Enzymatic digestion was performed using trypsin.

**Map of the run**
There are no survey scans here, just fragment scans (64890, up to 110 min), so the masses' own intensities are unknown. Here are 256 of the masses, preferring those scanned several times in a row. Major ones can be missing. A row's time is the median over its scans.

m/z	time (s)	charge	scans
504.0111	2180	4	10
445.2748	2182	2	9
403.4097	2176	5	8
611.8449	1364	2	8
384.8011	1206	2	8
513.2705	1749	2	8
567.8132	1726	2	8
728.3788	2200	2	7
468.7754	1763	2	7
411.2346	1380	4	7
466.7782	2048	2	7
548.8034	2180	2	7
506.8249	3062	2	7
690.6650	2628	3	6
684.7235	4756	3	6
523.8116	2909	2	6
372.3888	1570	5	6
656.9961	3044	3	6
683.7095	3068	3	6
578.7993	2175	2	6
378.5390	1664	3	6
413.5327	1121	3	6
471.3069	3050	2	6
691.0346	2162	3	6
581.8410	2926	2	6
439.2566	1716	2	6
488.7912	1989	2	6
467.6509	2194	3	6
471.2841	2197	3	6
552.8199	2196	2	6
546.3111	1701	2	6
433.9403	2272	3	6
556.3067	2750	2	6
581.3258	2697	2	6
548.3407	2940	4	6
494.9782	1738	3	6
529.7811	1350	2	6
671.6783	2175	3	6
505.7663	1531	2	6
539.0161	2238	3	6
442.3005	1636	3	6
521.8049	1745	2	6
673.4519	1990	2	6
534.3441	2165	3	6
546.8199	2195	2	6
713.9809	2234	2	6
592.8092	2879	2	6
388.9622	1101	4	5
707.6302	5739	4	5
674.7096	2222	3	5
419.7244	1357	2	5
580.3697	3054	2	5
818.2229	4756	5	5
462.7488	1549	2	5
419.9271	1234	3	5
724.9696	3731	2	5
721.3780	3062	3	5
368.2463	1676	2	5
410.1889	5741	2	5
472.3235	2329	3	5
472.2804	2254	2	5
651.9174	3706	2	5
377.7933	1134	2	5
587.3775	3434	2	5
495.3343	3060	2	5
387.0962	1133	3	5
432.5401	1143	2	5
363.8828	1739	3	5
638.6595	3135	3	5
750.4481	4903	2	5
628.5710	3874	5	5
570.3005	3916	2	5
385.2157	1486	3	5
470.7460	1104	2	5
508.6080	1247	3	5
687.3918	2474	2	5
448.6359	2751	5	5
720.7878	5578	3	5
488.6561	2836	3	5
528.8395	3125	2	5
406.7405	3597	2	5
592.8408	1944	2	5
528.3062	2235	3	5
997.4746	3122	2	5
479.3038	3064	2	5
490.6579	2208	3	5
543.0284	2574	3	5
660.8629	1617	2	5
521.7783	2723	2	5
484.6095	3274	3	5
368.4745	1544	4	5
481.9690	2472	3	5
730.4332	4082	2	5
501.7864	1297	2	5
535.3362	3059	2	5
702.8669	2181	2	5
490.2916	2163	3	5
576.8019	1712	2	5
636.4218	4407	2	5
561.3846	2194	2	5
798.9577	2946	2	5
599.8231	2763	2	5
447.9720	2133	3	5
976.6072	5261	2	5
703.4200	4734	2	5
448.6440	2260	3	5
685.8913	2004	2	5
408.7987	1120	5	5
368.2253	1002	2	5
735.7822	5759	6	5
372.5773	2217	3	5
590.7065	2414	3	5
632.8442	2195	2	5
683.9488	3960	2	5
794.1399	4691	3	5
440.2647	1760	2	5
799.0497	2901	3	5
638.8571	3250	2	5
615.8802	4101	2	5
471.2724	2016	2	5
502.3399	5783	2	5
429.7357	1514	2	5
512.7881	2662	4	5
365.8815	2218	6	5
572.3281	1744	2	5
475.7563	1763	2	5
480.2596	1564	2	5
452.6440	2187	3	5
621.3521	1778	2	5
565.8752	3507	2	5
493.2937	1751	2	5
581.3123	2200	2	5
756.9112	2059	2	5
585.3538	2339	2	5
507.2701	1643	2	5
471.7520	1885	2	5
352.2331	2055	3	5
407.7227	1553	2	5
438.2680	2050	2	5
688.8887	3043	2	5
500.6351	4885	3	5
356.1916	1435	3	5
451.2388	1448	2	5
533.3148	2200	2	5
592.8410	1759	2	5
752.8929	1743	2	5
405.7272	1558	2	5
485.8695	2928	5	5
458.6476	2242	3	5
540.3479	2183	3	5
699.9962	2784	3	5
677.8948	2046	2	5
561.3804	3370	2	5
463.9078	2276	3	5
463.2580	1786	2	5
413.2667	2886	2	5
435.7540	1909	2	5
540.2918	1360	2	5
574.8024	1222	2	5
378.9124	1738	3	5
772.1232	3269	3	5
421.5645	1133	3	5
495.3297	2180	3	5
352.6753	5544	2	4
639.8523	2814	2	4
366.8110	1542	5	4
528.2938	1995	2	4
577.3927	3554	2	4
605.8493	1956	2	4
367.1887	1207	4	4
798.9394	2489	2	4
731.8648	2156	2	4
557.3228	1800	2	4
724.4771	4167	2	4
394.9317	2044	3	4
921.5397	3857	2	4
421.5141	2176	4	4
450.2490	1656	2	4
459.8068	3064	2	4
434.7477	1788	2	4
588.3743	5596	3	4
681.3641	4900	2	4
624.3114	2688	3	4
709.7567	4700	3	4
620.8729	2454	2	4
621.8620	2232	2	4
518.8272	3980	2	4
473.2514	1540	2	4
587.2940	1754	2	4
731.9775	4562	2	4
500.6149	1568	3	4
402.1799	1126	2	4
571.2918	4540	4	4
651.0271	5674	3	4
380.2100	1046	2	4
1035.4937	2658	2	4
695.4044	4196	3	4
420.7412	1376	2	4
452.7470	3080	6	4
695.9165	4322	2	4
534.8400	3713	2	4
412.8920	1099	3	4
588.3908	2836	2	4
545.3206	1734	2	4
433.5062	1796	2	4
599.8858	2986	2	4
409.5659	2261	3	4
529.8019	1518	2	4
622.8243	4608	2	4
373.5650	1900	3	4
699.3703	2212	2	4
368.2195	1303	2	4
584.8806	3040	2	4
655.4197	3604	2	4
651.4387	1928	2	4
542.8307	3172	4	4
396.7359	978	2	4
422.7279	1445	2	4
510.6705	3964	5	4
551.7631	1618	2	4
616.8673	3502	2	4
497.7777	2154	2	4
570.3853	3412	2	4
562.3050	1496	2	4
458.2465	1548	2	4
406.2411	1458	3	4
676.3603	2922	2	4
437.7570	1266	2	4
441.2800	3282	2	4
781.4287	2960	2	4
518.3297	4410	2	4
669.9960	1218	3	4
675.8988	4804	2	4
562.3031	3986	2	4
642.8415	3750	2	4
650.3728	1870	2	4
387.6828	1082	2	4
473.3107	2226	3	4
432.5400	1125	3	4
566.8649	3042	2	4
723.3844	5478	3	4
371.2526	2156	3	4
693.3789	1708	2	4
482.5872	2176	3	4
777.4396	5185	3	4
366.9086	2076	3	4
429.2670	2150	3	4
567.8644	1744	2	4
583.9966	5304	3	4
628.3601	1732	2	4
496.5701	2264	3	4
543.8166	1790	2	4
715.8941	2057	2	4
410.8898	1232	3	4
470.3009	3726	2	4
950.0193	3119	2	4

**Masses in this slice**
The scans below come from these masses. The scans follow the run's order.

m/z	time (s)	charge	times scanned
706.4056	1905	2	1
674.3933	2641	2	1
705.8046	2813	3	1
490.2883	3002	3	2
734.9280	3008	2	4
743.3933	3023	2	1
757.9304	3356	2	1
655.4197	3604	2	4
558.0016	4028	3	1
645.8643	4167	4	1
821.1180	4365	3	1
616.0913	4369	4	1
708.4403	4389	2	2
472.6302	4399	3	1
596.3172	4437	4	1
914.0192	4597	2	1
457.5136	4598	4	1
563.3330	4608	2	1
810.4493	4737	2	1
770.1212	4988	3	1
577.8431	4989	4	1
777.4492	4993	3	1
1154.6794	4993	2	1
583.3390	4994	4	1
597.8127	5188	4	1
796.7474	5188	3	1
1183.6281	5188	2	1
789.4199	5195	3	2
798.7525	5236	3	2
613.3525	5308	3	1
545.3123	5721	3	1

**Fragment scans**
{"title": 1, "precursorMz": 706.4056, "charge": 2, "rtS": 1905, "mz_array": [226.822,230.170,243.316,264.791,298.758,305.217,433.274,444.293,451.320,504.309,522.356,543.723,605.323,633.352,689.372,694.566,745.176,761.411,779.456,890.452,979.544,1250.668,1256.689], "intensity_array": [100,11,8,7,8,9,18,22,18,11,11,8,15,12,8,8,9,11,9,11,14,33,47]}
Fragment assignments:
451.320  y1
522.356  y2
779.456  y4
979.544  y6
433.274  b1
504.309  b2
633.352  b3
761.411  b4
890.452  b5
Sequence: [+304.2071]-QAQ[+0.9840]QEAK[+304.2071] 0.99

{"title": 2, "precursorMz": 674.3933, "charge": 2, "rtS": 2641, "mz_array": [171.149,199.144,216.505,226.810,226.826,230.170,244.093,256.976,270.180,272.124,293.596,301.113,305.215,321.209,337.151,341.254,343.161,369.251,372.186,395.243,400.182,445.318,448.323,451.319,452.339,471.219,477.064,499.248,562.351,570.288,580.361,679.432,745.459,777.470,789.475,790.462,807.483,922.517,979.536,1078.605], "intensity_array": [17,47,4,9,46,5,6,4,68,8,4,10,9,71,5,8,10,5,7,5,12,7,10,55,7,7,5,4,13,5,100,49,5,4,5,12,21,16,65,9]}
Fragment assignments:
451.319  y1
580.361  y2
679.432  y3
807.483  y4
922.517  y5
979.536  y6
1078.605  y7
199.144  b2
270.180  b3
369.251  b4
562.351  y2-H2O
789.475  y4-H2O
790.462  y4-NH3
171.149  a2
341.254  a4
244.093  internal DQ
272.124  internal VGD
301.113  internal GDQ
343.161  internal DQV
400.182  internal VGDQ
305.215  intact tag
Sequence: VVAVGDQVEK[+304.2071] 0.99

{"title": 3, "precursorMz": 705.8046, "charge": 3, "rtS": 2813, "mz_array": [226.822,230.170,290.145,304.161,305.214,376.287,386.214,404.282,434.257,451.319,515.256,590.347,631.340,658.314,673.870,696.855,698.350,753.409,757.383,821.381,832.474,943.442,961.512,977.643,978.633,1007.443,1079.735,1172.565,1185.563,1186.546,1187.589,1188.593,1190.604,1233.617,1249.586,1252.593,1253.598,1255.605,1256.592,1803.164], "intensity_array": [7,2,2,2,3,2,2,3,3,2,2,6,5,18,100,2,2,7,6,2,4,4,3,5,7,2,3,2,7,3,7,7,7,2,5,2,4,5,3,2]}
Fragment assignments:
451.319  y1
1079.735  y4
434.257  b1
305.214  intact tag
Sequence: [+304.2071]-EVAK[+304.2071]PVK[+304.2071]K[+304.2071] 0.80

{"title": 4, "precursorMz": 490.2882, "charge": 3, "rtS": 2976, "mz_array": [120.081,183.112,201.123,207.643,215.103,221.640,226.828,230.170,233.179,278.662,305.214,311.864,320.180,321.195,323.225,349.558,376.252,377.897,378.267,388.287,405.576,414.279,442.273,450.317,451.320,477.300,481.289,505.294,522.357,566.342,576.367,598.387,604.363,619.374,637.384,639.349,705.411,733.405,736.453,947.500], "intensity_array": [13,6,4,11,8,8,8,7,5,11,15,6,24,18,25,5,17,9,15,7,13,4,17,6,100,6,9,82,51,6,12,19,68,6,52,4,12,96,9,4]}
Fragment assignments:
451.320  y1
522.357  y2
637.384  y3
736.453  y4
376.252  b1
505.294  b2
604.363  b3
733.405  b4
947.500  b6
619.374  y3-H2O
477.300  a2
576.367  a3
705.411  a4
215.103  internal VD
305.214  intact tag
Sequence: [+304.2071]-AEVEVDAK[+304.2071] 0.99

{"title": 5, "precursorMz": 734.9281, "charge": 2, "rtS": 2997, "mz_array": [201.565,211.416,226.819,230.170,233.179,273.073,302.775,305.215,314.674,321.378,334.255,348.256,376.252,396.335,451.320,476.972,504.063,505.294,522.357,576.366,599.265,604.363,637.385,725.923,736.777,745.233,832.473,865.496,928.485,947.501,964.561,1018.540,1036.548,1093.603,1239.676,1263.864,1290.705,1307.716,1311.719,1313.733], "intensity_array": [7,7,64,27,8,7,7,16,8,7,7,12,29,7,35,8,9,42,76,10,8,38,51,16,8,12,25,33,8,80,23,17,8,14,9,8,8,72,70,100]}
Same neutral mass as scan 4, at another charge and at about the same time. Shared peaks include that scan's b1, b2, b3, b6, y1, y2 and y3.
Fragment assignments:
451.320  y1
522.357  y2
637.385  y3
865.496  y5
964.561  y6
1093.603  y7
376.252  b1
505.294  b2
604.363  b3
832.473  b5
947.501  b6
1018.540  b7
348.256  a1
576.366  a3
725.923  prec-H2O(2+)
305.215  intact tag
Sequence: [+304.2071]-AEVEVDAK[+304.2071] 0.99

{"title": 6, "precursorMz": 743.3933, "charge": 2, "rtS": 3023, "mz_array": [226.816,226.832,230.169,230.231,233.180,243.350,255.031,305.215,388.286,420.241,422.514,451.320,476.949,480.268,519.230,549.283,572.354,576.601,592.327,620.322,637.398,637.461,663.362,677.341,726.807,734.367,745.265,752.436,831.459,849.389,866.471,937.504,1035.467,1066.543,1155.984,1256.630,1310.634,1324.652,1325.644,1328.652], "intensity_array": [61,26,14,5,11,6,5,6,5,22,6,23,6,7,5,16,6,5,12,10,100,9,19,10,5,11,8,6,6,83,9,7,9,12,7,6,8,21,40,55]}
Fragment assignments:
451.320  y1
637.398  y2
866.471  y5
937.504  y6
1066.543  y7
420.241  b1
549.283  b2
620.322  b3
677.341  b4
734.367  b5
849.389  b6
1035.467  b7
592.327  a3
305.215  intact tag
Sequence: [+304.2071]-DEAGGN[+0.9840]WK[+304.2071] 0.99

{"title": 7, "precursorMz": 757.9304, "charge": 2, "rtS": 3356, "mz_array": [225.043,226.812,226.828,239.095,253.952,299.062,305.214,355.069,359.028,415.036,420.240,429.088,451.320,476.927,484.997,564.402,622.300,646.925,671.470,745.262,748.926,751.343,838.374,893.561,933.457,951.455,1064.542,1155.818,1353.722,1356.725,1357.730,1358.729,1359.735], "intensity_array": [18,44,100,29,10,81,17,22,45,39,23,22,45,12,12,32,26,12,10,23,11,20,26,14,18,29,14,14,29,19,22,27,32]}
Fragment assignments:
451.320  y1
564.402  y2
893.561  y5
420.240  b1
622.300  b3
751.343  b4
838.374  b5
951.455  b6
1064.542  b7
748.926  prec-H2O(2+)
305.214  intact tag
Sequence: [+304.2071]-DSDESILK[+304.2071] 0.99

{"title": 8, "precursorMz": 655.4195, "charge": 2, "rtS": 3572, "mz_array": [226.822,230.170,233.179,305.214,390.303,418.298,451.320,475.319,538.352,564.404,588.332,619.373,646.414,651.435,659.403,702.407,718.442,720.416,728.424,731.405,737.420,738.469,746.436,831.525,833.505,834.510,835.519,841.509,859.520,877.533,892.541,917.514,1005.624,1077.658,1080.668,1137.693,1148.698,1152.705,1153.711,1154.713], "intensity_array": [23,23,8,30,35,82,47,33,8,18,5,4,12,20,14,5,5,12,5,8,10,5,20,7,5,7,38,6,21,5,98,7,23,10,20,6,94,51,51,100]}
Fragment assignments:
451.320  y1
564.404  y2
651.435  y3
738.469  y4
835.519  y5
892.541  y6
418.298  b1
475.319  b2
659.403  b4
746.436  b5
859.520  b6
728.424  b5-H2O
841.509  b6-H2O
390.303  a1
718.442  a5
831.525  a6
646.414  prec-H2O(2+)
305.214  intact tag
Sequence: [+304.2071]-LGPSSLK[+304.2071] 0.99
Probably co-isolated: [+304.2071]-SVAGTIVLGAGGHSK[+304.2071] [z=3] - y2 538.352, b4 619.373, b5 720.416, b6 833.505, y7 917.514

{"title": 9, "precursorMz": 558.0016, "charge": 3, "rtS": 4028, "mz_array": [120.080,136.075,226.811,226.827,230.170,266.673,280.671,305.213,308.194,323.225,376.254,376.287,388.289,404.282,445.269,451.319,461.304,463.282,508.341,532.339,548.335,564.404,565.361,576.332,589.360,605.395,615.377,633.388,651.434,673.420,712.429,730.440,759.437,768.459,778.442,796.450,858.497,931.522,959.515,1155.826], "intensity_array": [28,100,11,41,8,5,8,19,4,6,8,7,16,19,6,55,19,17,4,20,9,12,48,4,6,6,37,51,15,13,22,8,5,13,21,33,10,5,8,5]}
Fragment assignments:
451.319  y1
564.404  y2
651.434  y3
376.254  b1
463.282  b2
673.420  b4
730.440  b5
858.497  b6
445.269  b2-H2O
712.429  b5-H2O
532.339  a3
136.075  imm. Y
305.213  intact tag
Sequence: [+304.2071]-ASPLGQYSLK[+304.2071] 0.99

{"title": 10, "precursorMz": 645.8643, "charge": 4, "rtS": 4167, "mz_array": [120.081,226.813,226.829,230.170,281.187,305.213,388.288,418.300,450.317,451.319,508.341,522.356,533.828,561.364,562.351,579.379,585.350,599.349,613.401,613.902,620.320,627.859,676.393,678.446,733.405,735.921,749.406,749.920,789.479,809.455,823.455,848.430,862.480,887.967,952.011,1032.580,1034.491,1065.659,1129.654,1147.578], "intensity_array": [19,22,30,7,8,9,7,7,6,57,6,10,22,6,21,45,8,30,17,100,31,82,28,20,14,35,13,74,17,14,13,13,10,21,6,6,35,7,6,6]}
Fragment assignments:
451.319  y1
579.379  y2
678.446  y3
533.828  b4(2+)
599.349  b5(2+)
627.859  b6(2+)
676.393  b7(2+)
749.920  b8(2+)
823.455  b9(2+)
887.967  b10(2+)
952.011  b11(2+)
562.351  y2-NH3
789.479  y4-NH3
120.081  imm. F
305.213  intact tag
Sequence: [+304.2071]-QK[+304.2071]NSMGPFFEQVQK[+304.2071] 0.99

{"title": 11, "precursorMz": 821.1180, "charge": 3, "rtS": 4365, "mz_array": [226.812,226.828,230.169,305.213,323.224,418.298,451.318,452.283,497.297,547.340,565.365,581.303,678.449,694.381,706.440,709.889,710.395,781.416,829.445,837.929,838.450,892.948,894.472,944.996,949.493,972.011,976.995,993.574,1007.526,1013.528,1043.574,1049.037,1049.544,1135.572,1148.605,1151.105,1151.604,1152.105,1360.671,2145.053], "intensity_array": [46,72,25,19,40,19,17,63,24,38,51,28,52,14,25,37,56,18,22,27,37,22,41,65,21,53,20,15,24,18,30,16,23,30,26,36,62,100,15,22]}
Fragment assignments:
451.318  y1
706.440  y4
993.574  y6
497.297  y6(2+)
709.889  y11(2+)
452.283  b1
565.365  b2
678.449  b3
1043.574  b6
305.213  intact tag
710.395  y11(2+) M+1
Sequence: [+304.2071]-FIIYSDAAAPDRMPASK[+304.2071] 0.90

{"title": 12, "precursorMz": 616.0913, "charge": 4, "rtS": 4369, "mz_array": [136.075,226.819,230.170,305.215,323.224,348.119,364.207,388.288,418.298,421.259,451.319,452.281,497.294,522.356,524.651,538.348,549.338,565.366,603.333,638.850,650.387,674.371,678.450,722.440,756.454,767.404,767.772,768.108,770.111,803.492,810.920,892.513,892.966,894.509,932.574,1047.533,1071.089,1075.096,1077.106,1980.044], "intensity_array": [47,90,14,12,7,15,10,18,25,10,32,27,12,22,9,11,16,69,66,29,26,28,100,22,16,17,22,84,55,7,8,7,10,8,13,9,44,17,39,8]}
The same neutral mass as scan 11, in a different charge state and at about the same time. Recurring here: scan 11's b1, b2, b3, y1 and y6(2+).
Fragment assignments:
451.319  y1
538.348  y2
497.294  y6(2+)
603.333  y8(2+)
638.850  y9(2+)
674.371  y10(2+)
767.404  y12(2+)
810.920  y13(2+)
452.281  b1
565.366  b2
678.450  b3
136.075  imm. Y
305.215  intact tag
Sequence: [+304.2071]-FIIYSDAAAPDRMPASK[+304.2071] 0.99

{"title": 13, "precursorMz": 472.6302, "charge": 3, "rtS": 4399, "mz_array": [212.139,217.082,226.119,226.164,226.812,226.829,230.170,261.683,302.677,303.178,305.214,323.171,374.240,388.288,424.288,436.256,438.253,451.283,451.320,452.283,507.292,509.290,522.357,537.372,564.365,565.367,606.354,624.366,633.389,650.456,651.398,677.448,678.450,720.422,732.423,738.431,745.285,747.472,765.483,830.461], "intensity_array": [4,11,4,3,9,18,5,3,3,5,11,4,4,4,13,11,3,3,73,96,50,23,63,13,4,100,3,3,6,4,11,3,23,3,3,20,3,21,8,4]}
Fragment assignments:
451.320  y1
226.164  y1(2+)
522.357  y2
261.683  y2(2+)
651.398  y3
738.431  y4
452.283  b1
565.367  b2
678.450  b3
765.483  b4
633.389  y3-H2O
720.422  y4-H2O
747.472  b4-H2O
424.288  a1
537.372  a2
650.456  a3
217.082  internal SE
305.214  intact tag
Sequence: [+304.2071]-FILSEAK[+304.2071] 0.99

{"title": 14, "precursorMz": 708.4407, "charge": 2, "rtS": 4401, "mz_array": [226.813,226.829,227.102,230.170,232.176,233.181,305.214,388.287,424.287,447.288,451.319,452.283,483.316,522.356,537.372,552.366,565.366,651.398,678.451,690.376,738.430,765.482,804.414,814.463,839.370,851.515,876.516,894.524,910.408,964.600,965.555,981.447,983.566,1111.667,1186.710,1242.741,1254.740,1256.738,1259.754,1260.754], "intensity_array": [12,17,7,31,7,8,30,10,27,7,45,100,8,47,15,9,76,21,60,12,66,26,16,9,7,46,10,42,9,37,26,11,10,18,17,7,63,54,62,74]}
Same neutral mass as scan 13, at another charge and at about the same time. Shared peaks include that scan's b1, b2, b3, b4, y1, y2, y3 and y4.
Fragment assignments:
451.319  y1
522.356  y2
651.398  y3
738.430  y4
851.515  y5
964.600  y6
452.283  b1
565.366  b2
678.451  b3
765.482  b4
894.524  b5
965.555  b6
876.516  b5-H2O
424.287  a1
537.372  a2
305.214  intact tag
Sequence: [+304.2071]-FILSEAK[+304.2071] 0.99

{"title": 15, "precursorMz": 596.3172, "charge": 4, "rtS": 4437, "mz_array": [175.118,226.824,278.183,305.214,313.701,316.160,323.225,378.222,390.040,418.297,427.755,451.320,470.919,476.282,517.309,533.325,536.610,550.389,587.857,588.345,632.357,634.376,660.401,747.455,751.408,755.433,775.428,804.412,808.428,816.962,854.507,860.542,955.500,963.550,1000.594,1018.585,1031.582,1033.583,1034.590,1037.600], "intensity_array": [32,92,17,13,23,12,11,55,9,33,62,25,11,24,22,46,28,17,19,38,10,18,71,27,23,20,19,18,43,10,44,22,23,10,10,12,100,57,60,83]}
Fragment assignments:
175.118  y1
517.309  y4
588.345  y5
751.408  y6
808.428  y7
955.500  y8
418.297  b1
278.183  b2(2+)
313.701  b3(2+)
755.433  b4
378.222  b4(2+)
854.507  b5
427.755  b5(2+)
476.282  b6(2+)
305.214  intact tag
Sequence: [+304.2071]-IHAEVPLSEM[+15.9949]FGYATQLR 0.99
Probably co-isolated: [+304.2071]-LDTLLSAR [z=2] - b2 533.325, b3 634.376, y6 660.401, b4 747.455, y7 775.428, b5 860.542

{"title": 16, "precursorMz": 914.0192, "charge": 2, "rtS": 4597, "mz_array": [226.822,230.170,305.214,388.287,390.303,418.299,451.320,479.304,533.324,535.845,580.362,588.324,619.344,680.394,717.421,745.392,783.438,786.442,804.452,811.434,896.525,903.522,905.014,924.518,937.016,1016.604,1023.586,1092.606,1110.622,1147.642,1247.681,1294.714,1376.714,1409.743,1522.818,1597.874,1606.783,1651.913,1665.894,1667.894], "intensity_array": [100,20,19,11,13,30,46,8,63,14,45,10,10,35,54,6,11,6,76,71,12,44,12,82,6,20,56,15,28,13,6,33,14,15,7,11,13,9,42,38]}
Fragment assignments:
451.320  y1
580.362  y2
717.421  y3
804.452  y4
903.522  y5
1016.604  y6
1147.642  y7
1294.714  y8
1409.743  y9
418.299  b1
533.324  b2
680.394  b3
811.434  b4
924.518  b5
1023.586  b6
1110.622  b7
1247.681  b8
1376.714  b9
786.442  y4-H2O
1092.606  b7-H2O
390.303  a1
783.438  a4
896.525  a5
905.014  prec-H2O(2+)
305.214  intact tag
Sequence: [+304.2071]-LDFMIVSHEK[+304.2071] 0.99

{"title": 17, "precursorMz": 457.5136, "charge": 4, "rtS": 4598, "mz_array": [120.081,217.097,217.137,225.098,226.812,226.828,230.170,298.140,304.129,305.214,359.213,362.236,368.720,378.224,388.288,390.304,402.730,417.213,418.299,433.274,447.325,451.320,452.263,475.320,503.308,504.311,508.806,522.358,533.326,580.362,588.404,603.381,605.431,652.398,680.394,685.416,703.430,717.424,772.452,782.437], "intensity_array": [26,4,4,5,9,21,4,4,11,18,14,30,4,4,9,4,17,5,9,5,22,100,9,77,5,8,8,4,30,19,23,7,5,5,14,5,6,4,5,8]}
The same neutral mass as scan 16, in a different charge state and at about the same time. The peaks in common include that scan's b1, b2, b3, y1, y2 and y3.
Fragment assignments:
451.320  y1
580.362  y2
717.424  y3
359.213  y3(2+)
402.730  y4(2+)
452.263  y5(2+)
508.806  y6(2+)
418.299  b1
533.326  b2
680.394  b3
390.304  a1
652.398  a3
225.098  internal SH
120.081  imm. F
305.214  intact tag
Sequence: [+304.2071]-LDFMIVSHEK[+304.2071] 0.99

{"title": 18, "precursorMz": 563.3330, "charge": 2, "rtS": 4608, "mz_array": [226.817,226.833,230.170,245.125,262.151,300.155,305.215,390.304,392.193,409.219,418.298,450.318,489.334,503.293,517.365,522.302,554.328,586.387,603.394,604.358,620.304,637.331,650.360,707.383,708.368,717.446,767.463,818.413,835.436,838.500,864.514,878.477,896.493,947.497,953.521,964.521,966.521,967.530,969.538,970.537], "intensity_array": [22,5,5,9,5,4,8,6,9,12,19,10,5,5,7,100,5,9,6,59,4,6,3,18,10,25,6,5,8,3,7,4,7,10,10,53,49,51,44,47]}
Fragment assignments:
262.151  y2
409.219  y3
522.302  y4
637.331  y5
708.368  y6
418.298  b1
489.334  b2
604.358  b3
717.446  b4
864.514  b5
245.125  y2-NH3
392.193  y3-NH3
620.304  y5-NH3
390.304  a1
554.328  prec-H2O(2+)
300.155  internal ADI
305.215  intact tag
Sequence: [+304.2071]-LADIFSR 0.99

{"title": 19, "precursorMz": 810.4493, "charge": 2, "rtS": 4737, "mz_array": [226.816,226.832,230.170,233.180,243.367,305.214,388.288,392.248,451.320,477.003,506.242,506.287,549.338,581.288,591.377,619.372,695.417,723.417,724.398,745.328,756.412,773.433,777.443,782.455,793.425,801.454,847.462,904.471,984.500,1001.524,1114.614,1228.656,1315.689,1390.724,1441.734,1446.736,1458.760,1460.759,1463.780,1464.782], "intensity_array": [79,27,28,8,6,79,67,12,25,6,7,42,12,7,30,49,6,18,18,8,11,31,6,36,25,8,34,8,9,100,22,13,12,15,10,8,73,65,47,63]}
Fragment assignments:
773.433  y7
904.471  y8
1001.524  y9
1228.656  y11
392.248  b1
506.287  b2
619.372  b3
847.462  b5
1114.614  b8
756.412  y7-NH3
984.500  y9-NH3
591.377  a3
801.454  prec-H2O(2+)
305.214  intact tag
Sequence: [+304.2071]-SNIPMPLGMVTR 0.99

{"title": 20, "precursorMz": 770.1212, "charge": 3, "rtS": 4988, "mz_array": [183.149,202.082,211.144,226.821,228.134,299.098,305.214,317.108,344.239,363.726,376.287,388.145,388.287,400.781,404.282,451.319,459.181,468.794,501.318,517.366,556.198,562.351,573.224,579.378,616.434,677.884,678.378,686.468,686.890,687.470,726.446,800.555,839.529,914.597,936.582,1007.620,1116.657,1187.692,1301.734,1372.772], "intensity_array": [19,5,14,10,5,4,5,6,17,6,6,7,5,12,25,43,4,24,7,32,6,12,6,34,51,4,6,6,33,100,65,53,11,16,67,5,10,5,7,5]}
Fragment assignments:
451.319  y1
579.378  y2
726.446  y3
363.726  y3(2+)
839.529  y4
936.582  y5
468.794  y5(2+)
1007.620  y6
404.282  b1
517.366  b2
616.434  b3
687.470  b4
800.555  b5
914.597  b6
1116.657  b8
1187.692  b9
1301.734  b10
1372.772  b11
562.351  y2-NH3
376.287  a1
183.149  internal PI-CO
202.082  internal NS
211.144  internal PI
228.134  internal IN
299.098  internal NSD-H2O
317.108  internal NSD
388.145  internal NSDA
305.214  intact tag
Sequence: [+304.2071]-VIVAINSDANAPIFQK[+304.2071] 0.99

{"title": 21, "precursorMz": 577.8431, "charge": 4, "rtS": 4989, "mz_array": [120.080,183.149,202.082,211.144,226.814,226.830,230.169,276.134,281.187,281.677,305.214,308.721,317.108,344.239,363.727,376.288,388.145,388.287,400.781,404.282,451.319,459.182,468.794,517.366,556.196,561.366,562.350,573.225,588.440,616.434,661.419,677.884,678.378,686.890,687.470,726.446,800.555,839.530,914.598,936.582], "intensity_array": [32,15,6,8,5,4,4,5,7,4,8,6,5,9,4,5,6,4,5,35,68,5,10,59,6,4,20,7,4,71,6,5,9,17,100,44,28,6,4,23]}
The same neutral mass as scan 20, in a different charge state and at about the same time. Recurring here: that scan's b5, b6, y1, y3, y3(2+), y4, y5 and y5(2+).
Fragment assignments:
451.319  y1
726.446  y3
363.727  y3(2+)
839.530  y4
936.582  y5
468.794  y5(2+)
404.282  b1
517.366  b2
616.434  b3
687.470  b4
800.555  b5
914.598  b6
561.366  y2-H2O
562.350  y2-NH3
281.677  y2-NH3(2+)
376.288  a1
588.440  a3
183.149  internal PI-CO
202.082  internal NS
211.144  internal PI
276.134  internal FQ
317.108  internal NSD
388.145  internal NSDA
120.080  imm. F
305.214  intact tag
Sequence: [+304.2071]-VIVAINSDANAPIFQK[+304.2071] 0.99

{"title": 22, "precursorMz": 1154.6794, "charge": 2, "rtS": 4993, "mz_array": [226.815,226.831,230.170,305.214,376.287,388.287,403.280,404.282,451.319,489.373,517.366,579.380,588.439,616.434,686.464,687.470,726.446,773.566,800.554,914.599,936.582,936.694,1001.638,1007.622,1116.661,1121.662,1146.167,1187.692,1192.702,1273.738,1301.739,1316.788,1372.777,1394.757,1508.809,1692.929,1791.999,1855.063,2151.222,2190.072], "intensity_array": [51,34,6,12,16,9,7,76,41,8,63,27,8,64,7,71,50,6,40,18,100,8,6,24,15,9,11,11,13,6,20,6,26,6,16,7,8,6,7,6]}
Same neutral mass as scan 21, in a different charge state and at about the same time. Recurring here: scan 21's b2, b3, b4, b5, b6, y1, y3 and y5.
Fragment assignments:
451.319  y1
579.380  y2
726.446  y3
936.582  y5
1007.622  y6
1121.662  y7
1192.702  y8
1394.757  y10
1508.809  y11
1692.929  y13
1791.999  y14
404.282  b1
517.366  b2
616.434  b3
687.470  b4
800.554  b5
914.599  b6
1001.638  b7
1116.661  b8
1187.692  b9
1301.739  b10
1372.777  b11
376.287  a1
489.373  a2
588.439  a3
1273.738  a10
1146.167  prec-NH3(2+)
305.214  intact tag
Sequence: [+304.2071]-VIVAINSDANAPIFQK[+304.2071] 0.99

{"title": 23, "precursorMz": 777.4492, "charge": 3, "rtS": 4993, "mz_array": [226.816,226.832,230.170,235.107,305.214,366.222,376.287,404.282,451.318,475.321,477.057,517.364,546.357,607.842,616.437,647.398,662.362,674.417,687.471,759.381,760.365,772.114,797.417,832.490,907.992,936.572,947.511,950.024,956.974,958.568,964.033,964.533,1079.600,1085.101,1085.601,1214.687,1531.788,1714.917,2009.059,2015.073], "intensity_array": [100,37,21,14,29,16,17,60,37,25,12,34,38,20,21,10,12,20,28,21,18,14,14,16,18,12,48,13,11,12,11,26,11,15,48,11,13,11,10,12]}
Fragment assignments: nothing assigned
Sequence: no peptide assigned

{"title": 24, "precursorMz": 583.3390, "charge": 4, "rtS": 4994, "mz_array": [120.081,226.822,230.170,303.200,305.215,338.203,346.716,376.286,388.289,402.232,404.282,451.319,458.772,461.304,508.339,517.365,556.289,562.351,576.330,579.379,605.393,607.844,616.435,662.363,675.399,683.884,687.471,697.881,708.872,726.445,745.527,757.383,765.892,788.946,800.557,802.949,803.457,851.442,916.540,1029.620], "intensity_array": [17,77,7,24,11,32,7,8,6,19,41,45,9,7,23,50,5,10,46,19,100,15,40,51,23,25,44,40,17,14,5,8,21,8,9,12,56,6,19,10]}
Fragment assignments: nothing assigned
Sequence: not identified

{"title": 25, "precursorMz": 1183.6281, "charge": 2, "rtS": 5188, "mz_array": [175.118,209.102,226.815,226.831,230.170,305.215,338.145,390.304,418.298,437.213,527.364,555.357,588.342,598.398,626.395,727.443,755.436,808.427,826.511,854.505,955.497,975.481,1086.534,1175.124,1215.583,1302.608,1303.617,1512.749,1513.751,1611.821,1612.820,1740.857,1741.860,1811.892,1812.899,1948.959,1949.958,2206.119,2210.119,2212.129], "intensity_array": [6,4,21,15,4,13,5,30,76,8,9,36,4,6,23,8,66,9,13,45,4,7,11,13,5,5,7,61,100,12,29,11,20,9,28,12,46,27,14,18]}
Against scan 15, the neutral mass is about 16.00 Da lighter. Recurring here: scan 15's b1, b4, b5, y1, y5, y7 and y8.
Fragment assignments:
175.118  y1
588.342  y5
808.427  y7
955.497  y8
1086.534  y9
1215.583  y10
1302.608  y11
1512.749  y13
1611.821  y14
1740.857  y15
1811.892  y16
1948.959  y17
418.298  b1
555.357  b2
626.395  b3
755.436  b4
854.505  b5
390.304  a1
527.364  a2
598.398  a3
727.443  a4
826.511  a5
1175.124  prec-NH3(2+)
209.102  internal HA
338.145  internal HAE
437.213  internal HAEV
305.215  intact tag
1303.617  y11 M+1
1513.751  y13 M+1
1741.860  y15 M+1
Sequence: [+304.2071]-IHAEVPLSEMFGYATQLR 0.99

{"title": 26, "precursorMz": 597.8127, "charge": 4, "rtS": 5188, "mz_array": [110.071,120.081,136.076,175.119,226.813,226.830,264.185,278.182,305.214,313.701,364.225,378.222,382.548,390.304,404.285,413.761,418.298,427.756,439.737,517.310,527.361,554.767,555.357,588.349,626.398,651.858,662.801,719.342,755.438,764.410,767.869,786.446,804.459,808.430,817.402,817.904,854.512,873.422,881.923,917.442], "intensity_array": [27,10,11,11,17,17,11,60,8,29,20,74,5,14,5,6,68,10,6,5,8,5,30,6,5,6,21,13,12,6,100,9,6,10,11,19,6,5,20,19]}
Compared with scan 25, this peptide measures about 21.98 Da heavier. Shared peaks include scan 25's b1, b2, b3, b4, b5, y1, y5 and y7.
Fragment assignments:
175.119  y1
517.310  y4
588.349  y5
808.430  y7
662.801  y11(2+)
719.342  y12(2+)
767.869  y13(2+)
817.402  y14(2+)
881.923  y15(2+)
917.442  y16(2+)
418.298  b1
555.357  b2
278.182  b2(2+)
626.398  b3
313.701  b3(2+)
755.438  b4
378.222  b4(2+)
854.512  b5
427.756  b5(2+)
651.858  b9(2+)
390.304  a1
527.361  a2
110.071  imm. H
120.081  imm. F
136.076  imm. Y
305.214  intact tag
817.904  y14(2+) M+1
Sequence: [+304.2071]-IHAEVPLSEMFGYATQLR, carrying a sodium ion in place of a proton (+21.982 Da) at an undetermined site 0.90

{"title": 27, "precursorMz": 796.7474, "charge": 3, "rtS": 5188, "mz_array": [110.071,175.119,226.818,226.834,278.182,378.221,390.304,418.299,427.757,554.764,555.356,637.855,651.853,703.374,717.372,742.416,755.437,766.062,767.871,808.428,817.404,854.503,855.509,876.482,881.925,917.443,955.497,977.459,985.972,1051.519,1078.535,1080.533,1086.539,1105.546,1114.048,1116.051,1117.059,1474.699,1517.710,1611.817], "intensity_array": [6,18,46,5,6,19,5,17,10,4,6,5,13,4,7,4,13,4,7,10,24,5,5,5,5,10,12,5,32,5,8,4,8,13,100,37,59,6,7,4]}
The same neutral mass as scan 26, in a different charge state and at about the same time. The peaks in common include scan 26's b5(2+), b9(2+), y1, y7, y13(2+), y14(2+), y15(2+) and y16(2+).
Fragment assignments:
175.119  y1
808.428  y7
955.497  y8
1086.539  y9
767.871  y13(2+)
817.404  y14(2+)
881.925  y15(2+)
917.443  y16(2+)
985.972  y17(2+)
418.299  b1
555.356  b2
278.182  b2(2+)
755.437  b4
378.221  b4(2+)
854.503  b5
427.757  b5(2+)
651.853  b9(2+)
717.372  b10(2+)
1517.710  y13-NH3
977.459  y17-NH3(2+)
390.304  a1
110.071  imm. H
855.509  b5 M+1
Sequence: [+304.2071]-IHAEVPLSEMFGYATQLR, carrying a sodium ion in place of a proton (+21.982 Da) at an undetermined site 0.90

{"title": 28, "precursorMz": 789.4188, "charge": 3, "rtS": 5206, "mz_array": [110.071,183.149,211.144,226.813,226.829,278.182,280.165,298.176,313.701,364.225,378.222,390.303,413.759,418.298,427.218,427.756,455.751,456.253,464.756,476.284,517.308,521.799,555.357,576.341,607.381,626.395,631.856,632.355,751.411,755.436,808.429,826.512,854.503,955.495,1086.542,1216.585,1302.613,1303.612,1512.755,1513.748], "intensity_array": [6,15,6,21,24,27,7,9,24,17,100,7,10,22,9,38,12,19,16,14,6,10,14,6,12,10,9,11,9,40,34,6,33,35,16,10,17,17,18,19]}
Same neutral mass as scan 25, in a different charge state and at about the same time. The peaks in common include that scan's b3, b4, b5, y7, y8, y9, y11 and y13.
Fragment assignments:
517.308  y4
751.411  y6
808.429  y7
955.495  y8
1086.542  y9
1302.613  y11
1512.755  y13
418.298  b1
555.357  b2
278.182  b2(2+)
626.395  b3
313.701  b3(2+)
755.436  b4
378.222  b4(2+)
854.503  b5
427.756  b5(2+)
476.284  b6(2+)
576.341  b8(2+)
631.856  b9-H2O(2+)
390.303  a1
826.512  a5
183.149  internal PL-CO
211.144  internal PL
280.165  internal PLS-H2O
298.176  internal PLS
427.218  internal PLSE
110.071  imm. H
632.355  b9-H2O(2+) M+1
1303.612  y11 M+1
1513.748  y13 M+1
Sequence: [+304.2071]-IHAEVPLSEMFGYATQLR 0.99

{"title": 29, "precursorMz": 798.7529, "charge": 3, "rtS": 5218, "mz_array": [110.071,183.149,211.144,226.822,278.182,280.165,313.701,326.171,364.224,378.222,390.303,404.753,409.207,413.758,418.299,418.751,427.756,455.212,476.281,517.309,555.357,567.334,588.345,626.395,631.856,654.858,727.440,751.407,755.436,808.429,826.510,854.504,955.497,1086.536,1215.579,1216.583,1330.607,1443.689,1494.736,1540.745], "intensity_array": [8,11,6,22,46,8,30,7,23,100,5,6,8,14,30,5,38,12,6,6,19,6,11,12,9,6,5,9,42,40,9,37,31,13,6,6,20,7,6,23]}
Against scan 25, the neutral mass is about 28.00 Da heavier. Recurring here: scan 25's b3, b4, b5, y5, y7, y8, y9 and y10. Shifted by that mass: that scan's y11 to 1330.607, y13 to 1540.745.
Fragment assignments:
517.309  y4
588.345  y5
751.407  y6
808.429  y7
955.497  y8
1086.536  y9
1215.579  y10
1330.607  y11
1443.689  y12
1540.745  y13
418.299  b1
555.357  b2
278.182  b2(2+)
626.395  b3
313.701  b3(2+)
755.436  b4
378.222  b4(2+)
854.504  b5
427.756  b5(2+)
476.281  b6(2+)
654.858  b9(2+)
418.751  b5-H2O(2+)
390.303  a1
727.440  a4
826.510  a5
183.149  internal PL-CO
211.144  internal PL
326.171  internal EVP
455.212  internal PLS[+27.9949]E
110.071  imm. H
1216.583  y10 M+1
Sequence: [+304.2071]-IHAEVPLS[+27.9949]EMFGYATQLR 0.90

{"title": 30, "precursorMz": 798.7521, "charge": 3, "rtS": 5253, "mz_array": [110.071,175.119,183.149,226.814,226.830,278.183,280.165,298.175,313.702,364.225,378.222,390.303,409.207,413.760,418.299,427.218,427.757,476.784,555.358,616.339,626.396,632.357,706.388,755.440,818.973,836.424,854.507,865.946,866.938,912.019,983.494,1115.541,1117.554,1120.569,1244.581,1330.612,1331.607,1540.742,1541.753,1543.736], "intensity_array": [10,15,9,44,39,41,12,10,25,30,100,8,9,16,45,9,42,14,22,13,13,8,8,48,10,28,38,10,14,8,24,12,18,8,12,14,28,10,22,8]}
Same precursor as scan 29. A modification may sit on another residue here, which would move the fragments between the two sites. Recurring here: scan 29's b3, b3(2+), b4, b4(2+), b5, b5(2+), y11 and y13.
Fragment assignments:
175.119  y1
616.339  y5
836.424  y7
983.494  y8
1330.612  y11
1540.742  y13
418.299  b1
555.358  b2
278.183  b2(2+)
626.396  b3
313.702  b3(2+)
755.440  b4
378.222  b4(2+)
854.507  b5
427.757  b5(2+)
706.388  b10(2+)
390.303  a1
280.165  internal PLS-H2O
298.175  internal PLS
427.218  internal PLSE
110.071  imm. H
Sequence: [+304.2071]-IHAEVPLSEMFGYAT[+27.9949]QLR 0.85

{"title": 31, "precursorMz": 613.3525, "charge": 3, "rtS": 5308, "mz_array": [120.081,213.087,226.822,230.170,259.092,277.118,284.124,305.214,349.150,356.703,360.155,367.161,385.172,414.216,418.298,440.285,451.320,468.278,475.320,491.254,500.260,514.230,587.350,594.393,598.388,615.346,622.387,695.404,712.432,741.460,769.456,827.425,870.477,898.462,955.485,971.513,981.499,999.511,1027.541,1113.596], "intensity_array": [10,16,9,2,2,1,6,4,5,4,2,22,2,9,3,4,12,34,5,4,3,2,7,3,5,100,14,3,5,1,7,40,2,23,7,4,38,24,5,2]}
Fragment assignments:
451.320  y1
598.388  y2
712.432  y3
418.298  b1
475.320  b2
622.387  b3
769.456  b4
1027.541  b6
695.404  y3-NH3
594.393  a3
741.460  a4
120.081  imm. F
305.214  intact tag
Sequence: [+304.2071]-LGFFEEVNFK[+304.2071] 0.90

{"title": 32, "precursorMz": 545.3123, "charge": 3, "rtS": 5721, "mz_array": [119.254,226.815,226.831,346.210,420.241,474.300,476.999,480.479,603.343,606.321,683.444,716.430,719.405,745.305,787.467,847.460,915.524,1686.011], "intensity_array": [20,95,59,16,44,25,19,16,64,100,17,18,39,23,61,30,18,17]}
Fragment assignments:
474.300  y4
603.343  y5
716.430  y6
787.467  y7
915.524  y8
420.241  b1
606.321  b2
719.405  b3
847.460  b4
Sequence: [+304.2071]-DWLQAIESVIR 0.99

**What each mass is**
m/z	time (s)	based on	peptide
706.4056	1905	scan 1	[+304.2071]-QAQ[+0.9840]QEAK[+304.2071]
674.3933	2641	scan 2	VVAVGDQVEK[+304.2071]
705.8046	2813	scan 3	[+304.2071]-EVAK[+304.2071]PVK[+304.2071]K[+304.2071] (uncertain)
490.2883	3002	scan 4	[+304.2071]-AEVEVDAK[+304.2071]
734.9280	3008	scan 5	[+304.2071]-AEVEVDAK[+304.2071]
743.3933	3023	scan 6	[+304.2071]-DEAGGN[+0.9840]WK[+304.2071]
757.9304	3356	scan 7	[+304.2071]-DSDESILK[+304.2071]
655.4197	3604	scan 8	[+304.2071]-LGPSSLK[+304.2071]
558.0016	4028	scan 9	[+304.2071]-ASPLGQYSLK[+304.2071]
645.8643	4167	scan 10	[+304.2071]-QK[+304.2071]NSMGPFFEQVQK[+304.2071]
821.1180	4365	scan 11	[+304.2071]-FIIYSDAAAPDRMPASK[+304.2071]
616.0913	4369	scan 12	[+304.2071]-FIIYSDAAAPDRMPASK[+304.2071]
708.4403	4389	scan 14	[+304.2071]-FILSEAK[+304.2071]
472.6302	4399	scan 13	[+304.2071]-FILSEAK[+304.2071]
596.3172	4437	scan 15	[+304.2071]-IHAEVPLSEM[+15.9949]FGYATQLR
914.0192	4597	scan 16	[+304.2071]-LDFMIVSHEK[+304.2071]
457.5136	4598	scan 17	[+304.2071]-LDFMIVSHEK[+304.2071]
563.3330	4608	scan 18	[+304.2071]-LADIFSR
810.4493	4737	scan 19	[+304.2071]-SNIPMPLGMVTR
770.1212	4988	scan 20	[+304.2071]-VIVAINSDANAPIFQK[+304.2071]
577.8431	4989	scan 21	[+304.2071]-VIVAINSDANAPIFQK[+304.2071]
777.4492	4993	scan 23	unknown
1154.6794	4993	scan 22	[+304.2071]-VIVAINSDANAPIFQK[+304.2071]
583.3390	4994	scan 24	unknown
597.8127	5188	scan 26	[+304.2071]-IHAEVPLSEMFGYATQLR with a sodium ion in place of a proton (+21.982 Da) (unlocalised)
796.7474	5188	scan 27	[+304.2071]-IHAEVPLSEMFGYATQLR + a sodium ion in place of a proton (+21.982 Da) (site open)
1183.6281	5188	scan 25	[+304.2071]-IHAEVPLSEMFGYATQLR
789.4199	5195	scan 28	[+304.2071]-IHAEVPLSEMFGYATQLR
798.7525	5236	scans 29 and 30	[+304.2071]-IHAEVPLS[+27.9949]EMFGYATQLR
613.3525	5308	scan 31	[+304.2071]-LGFFEEVNFK[+304.2071]
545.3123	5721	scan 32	[+304.2071]-DWLQAIESVIR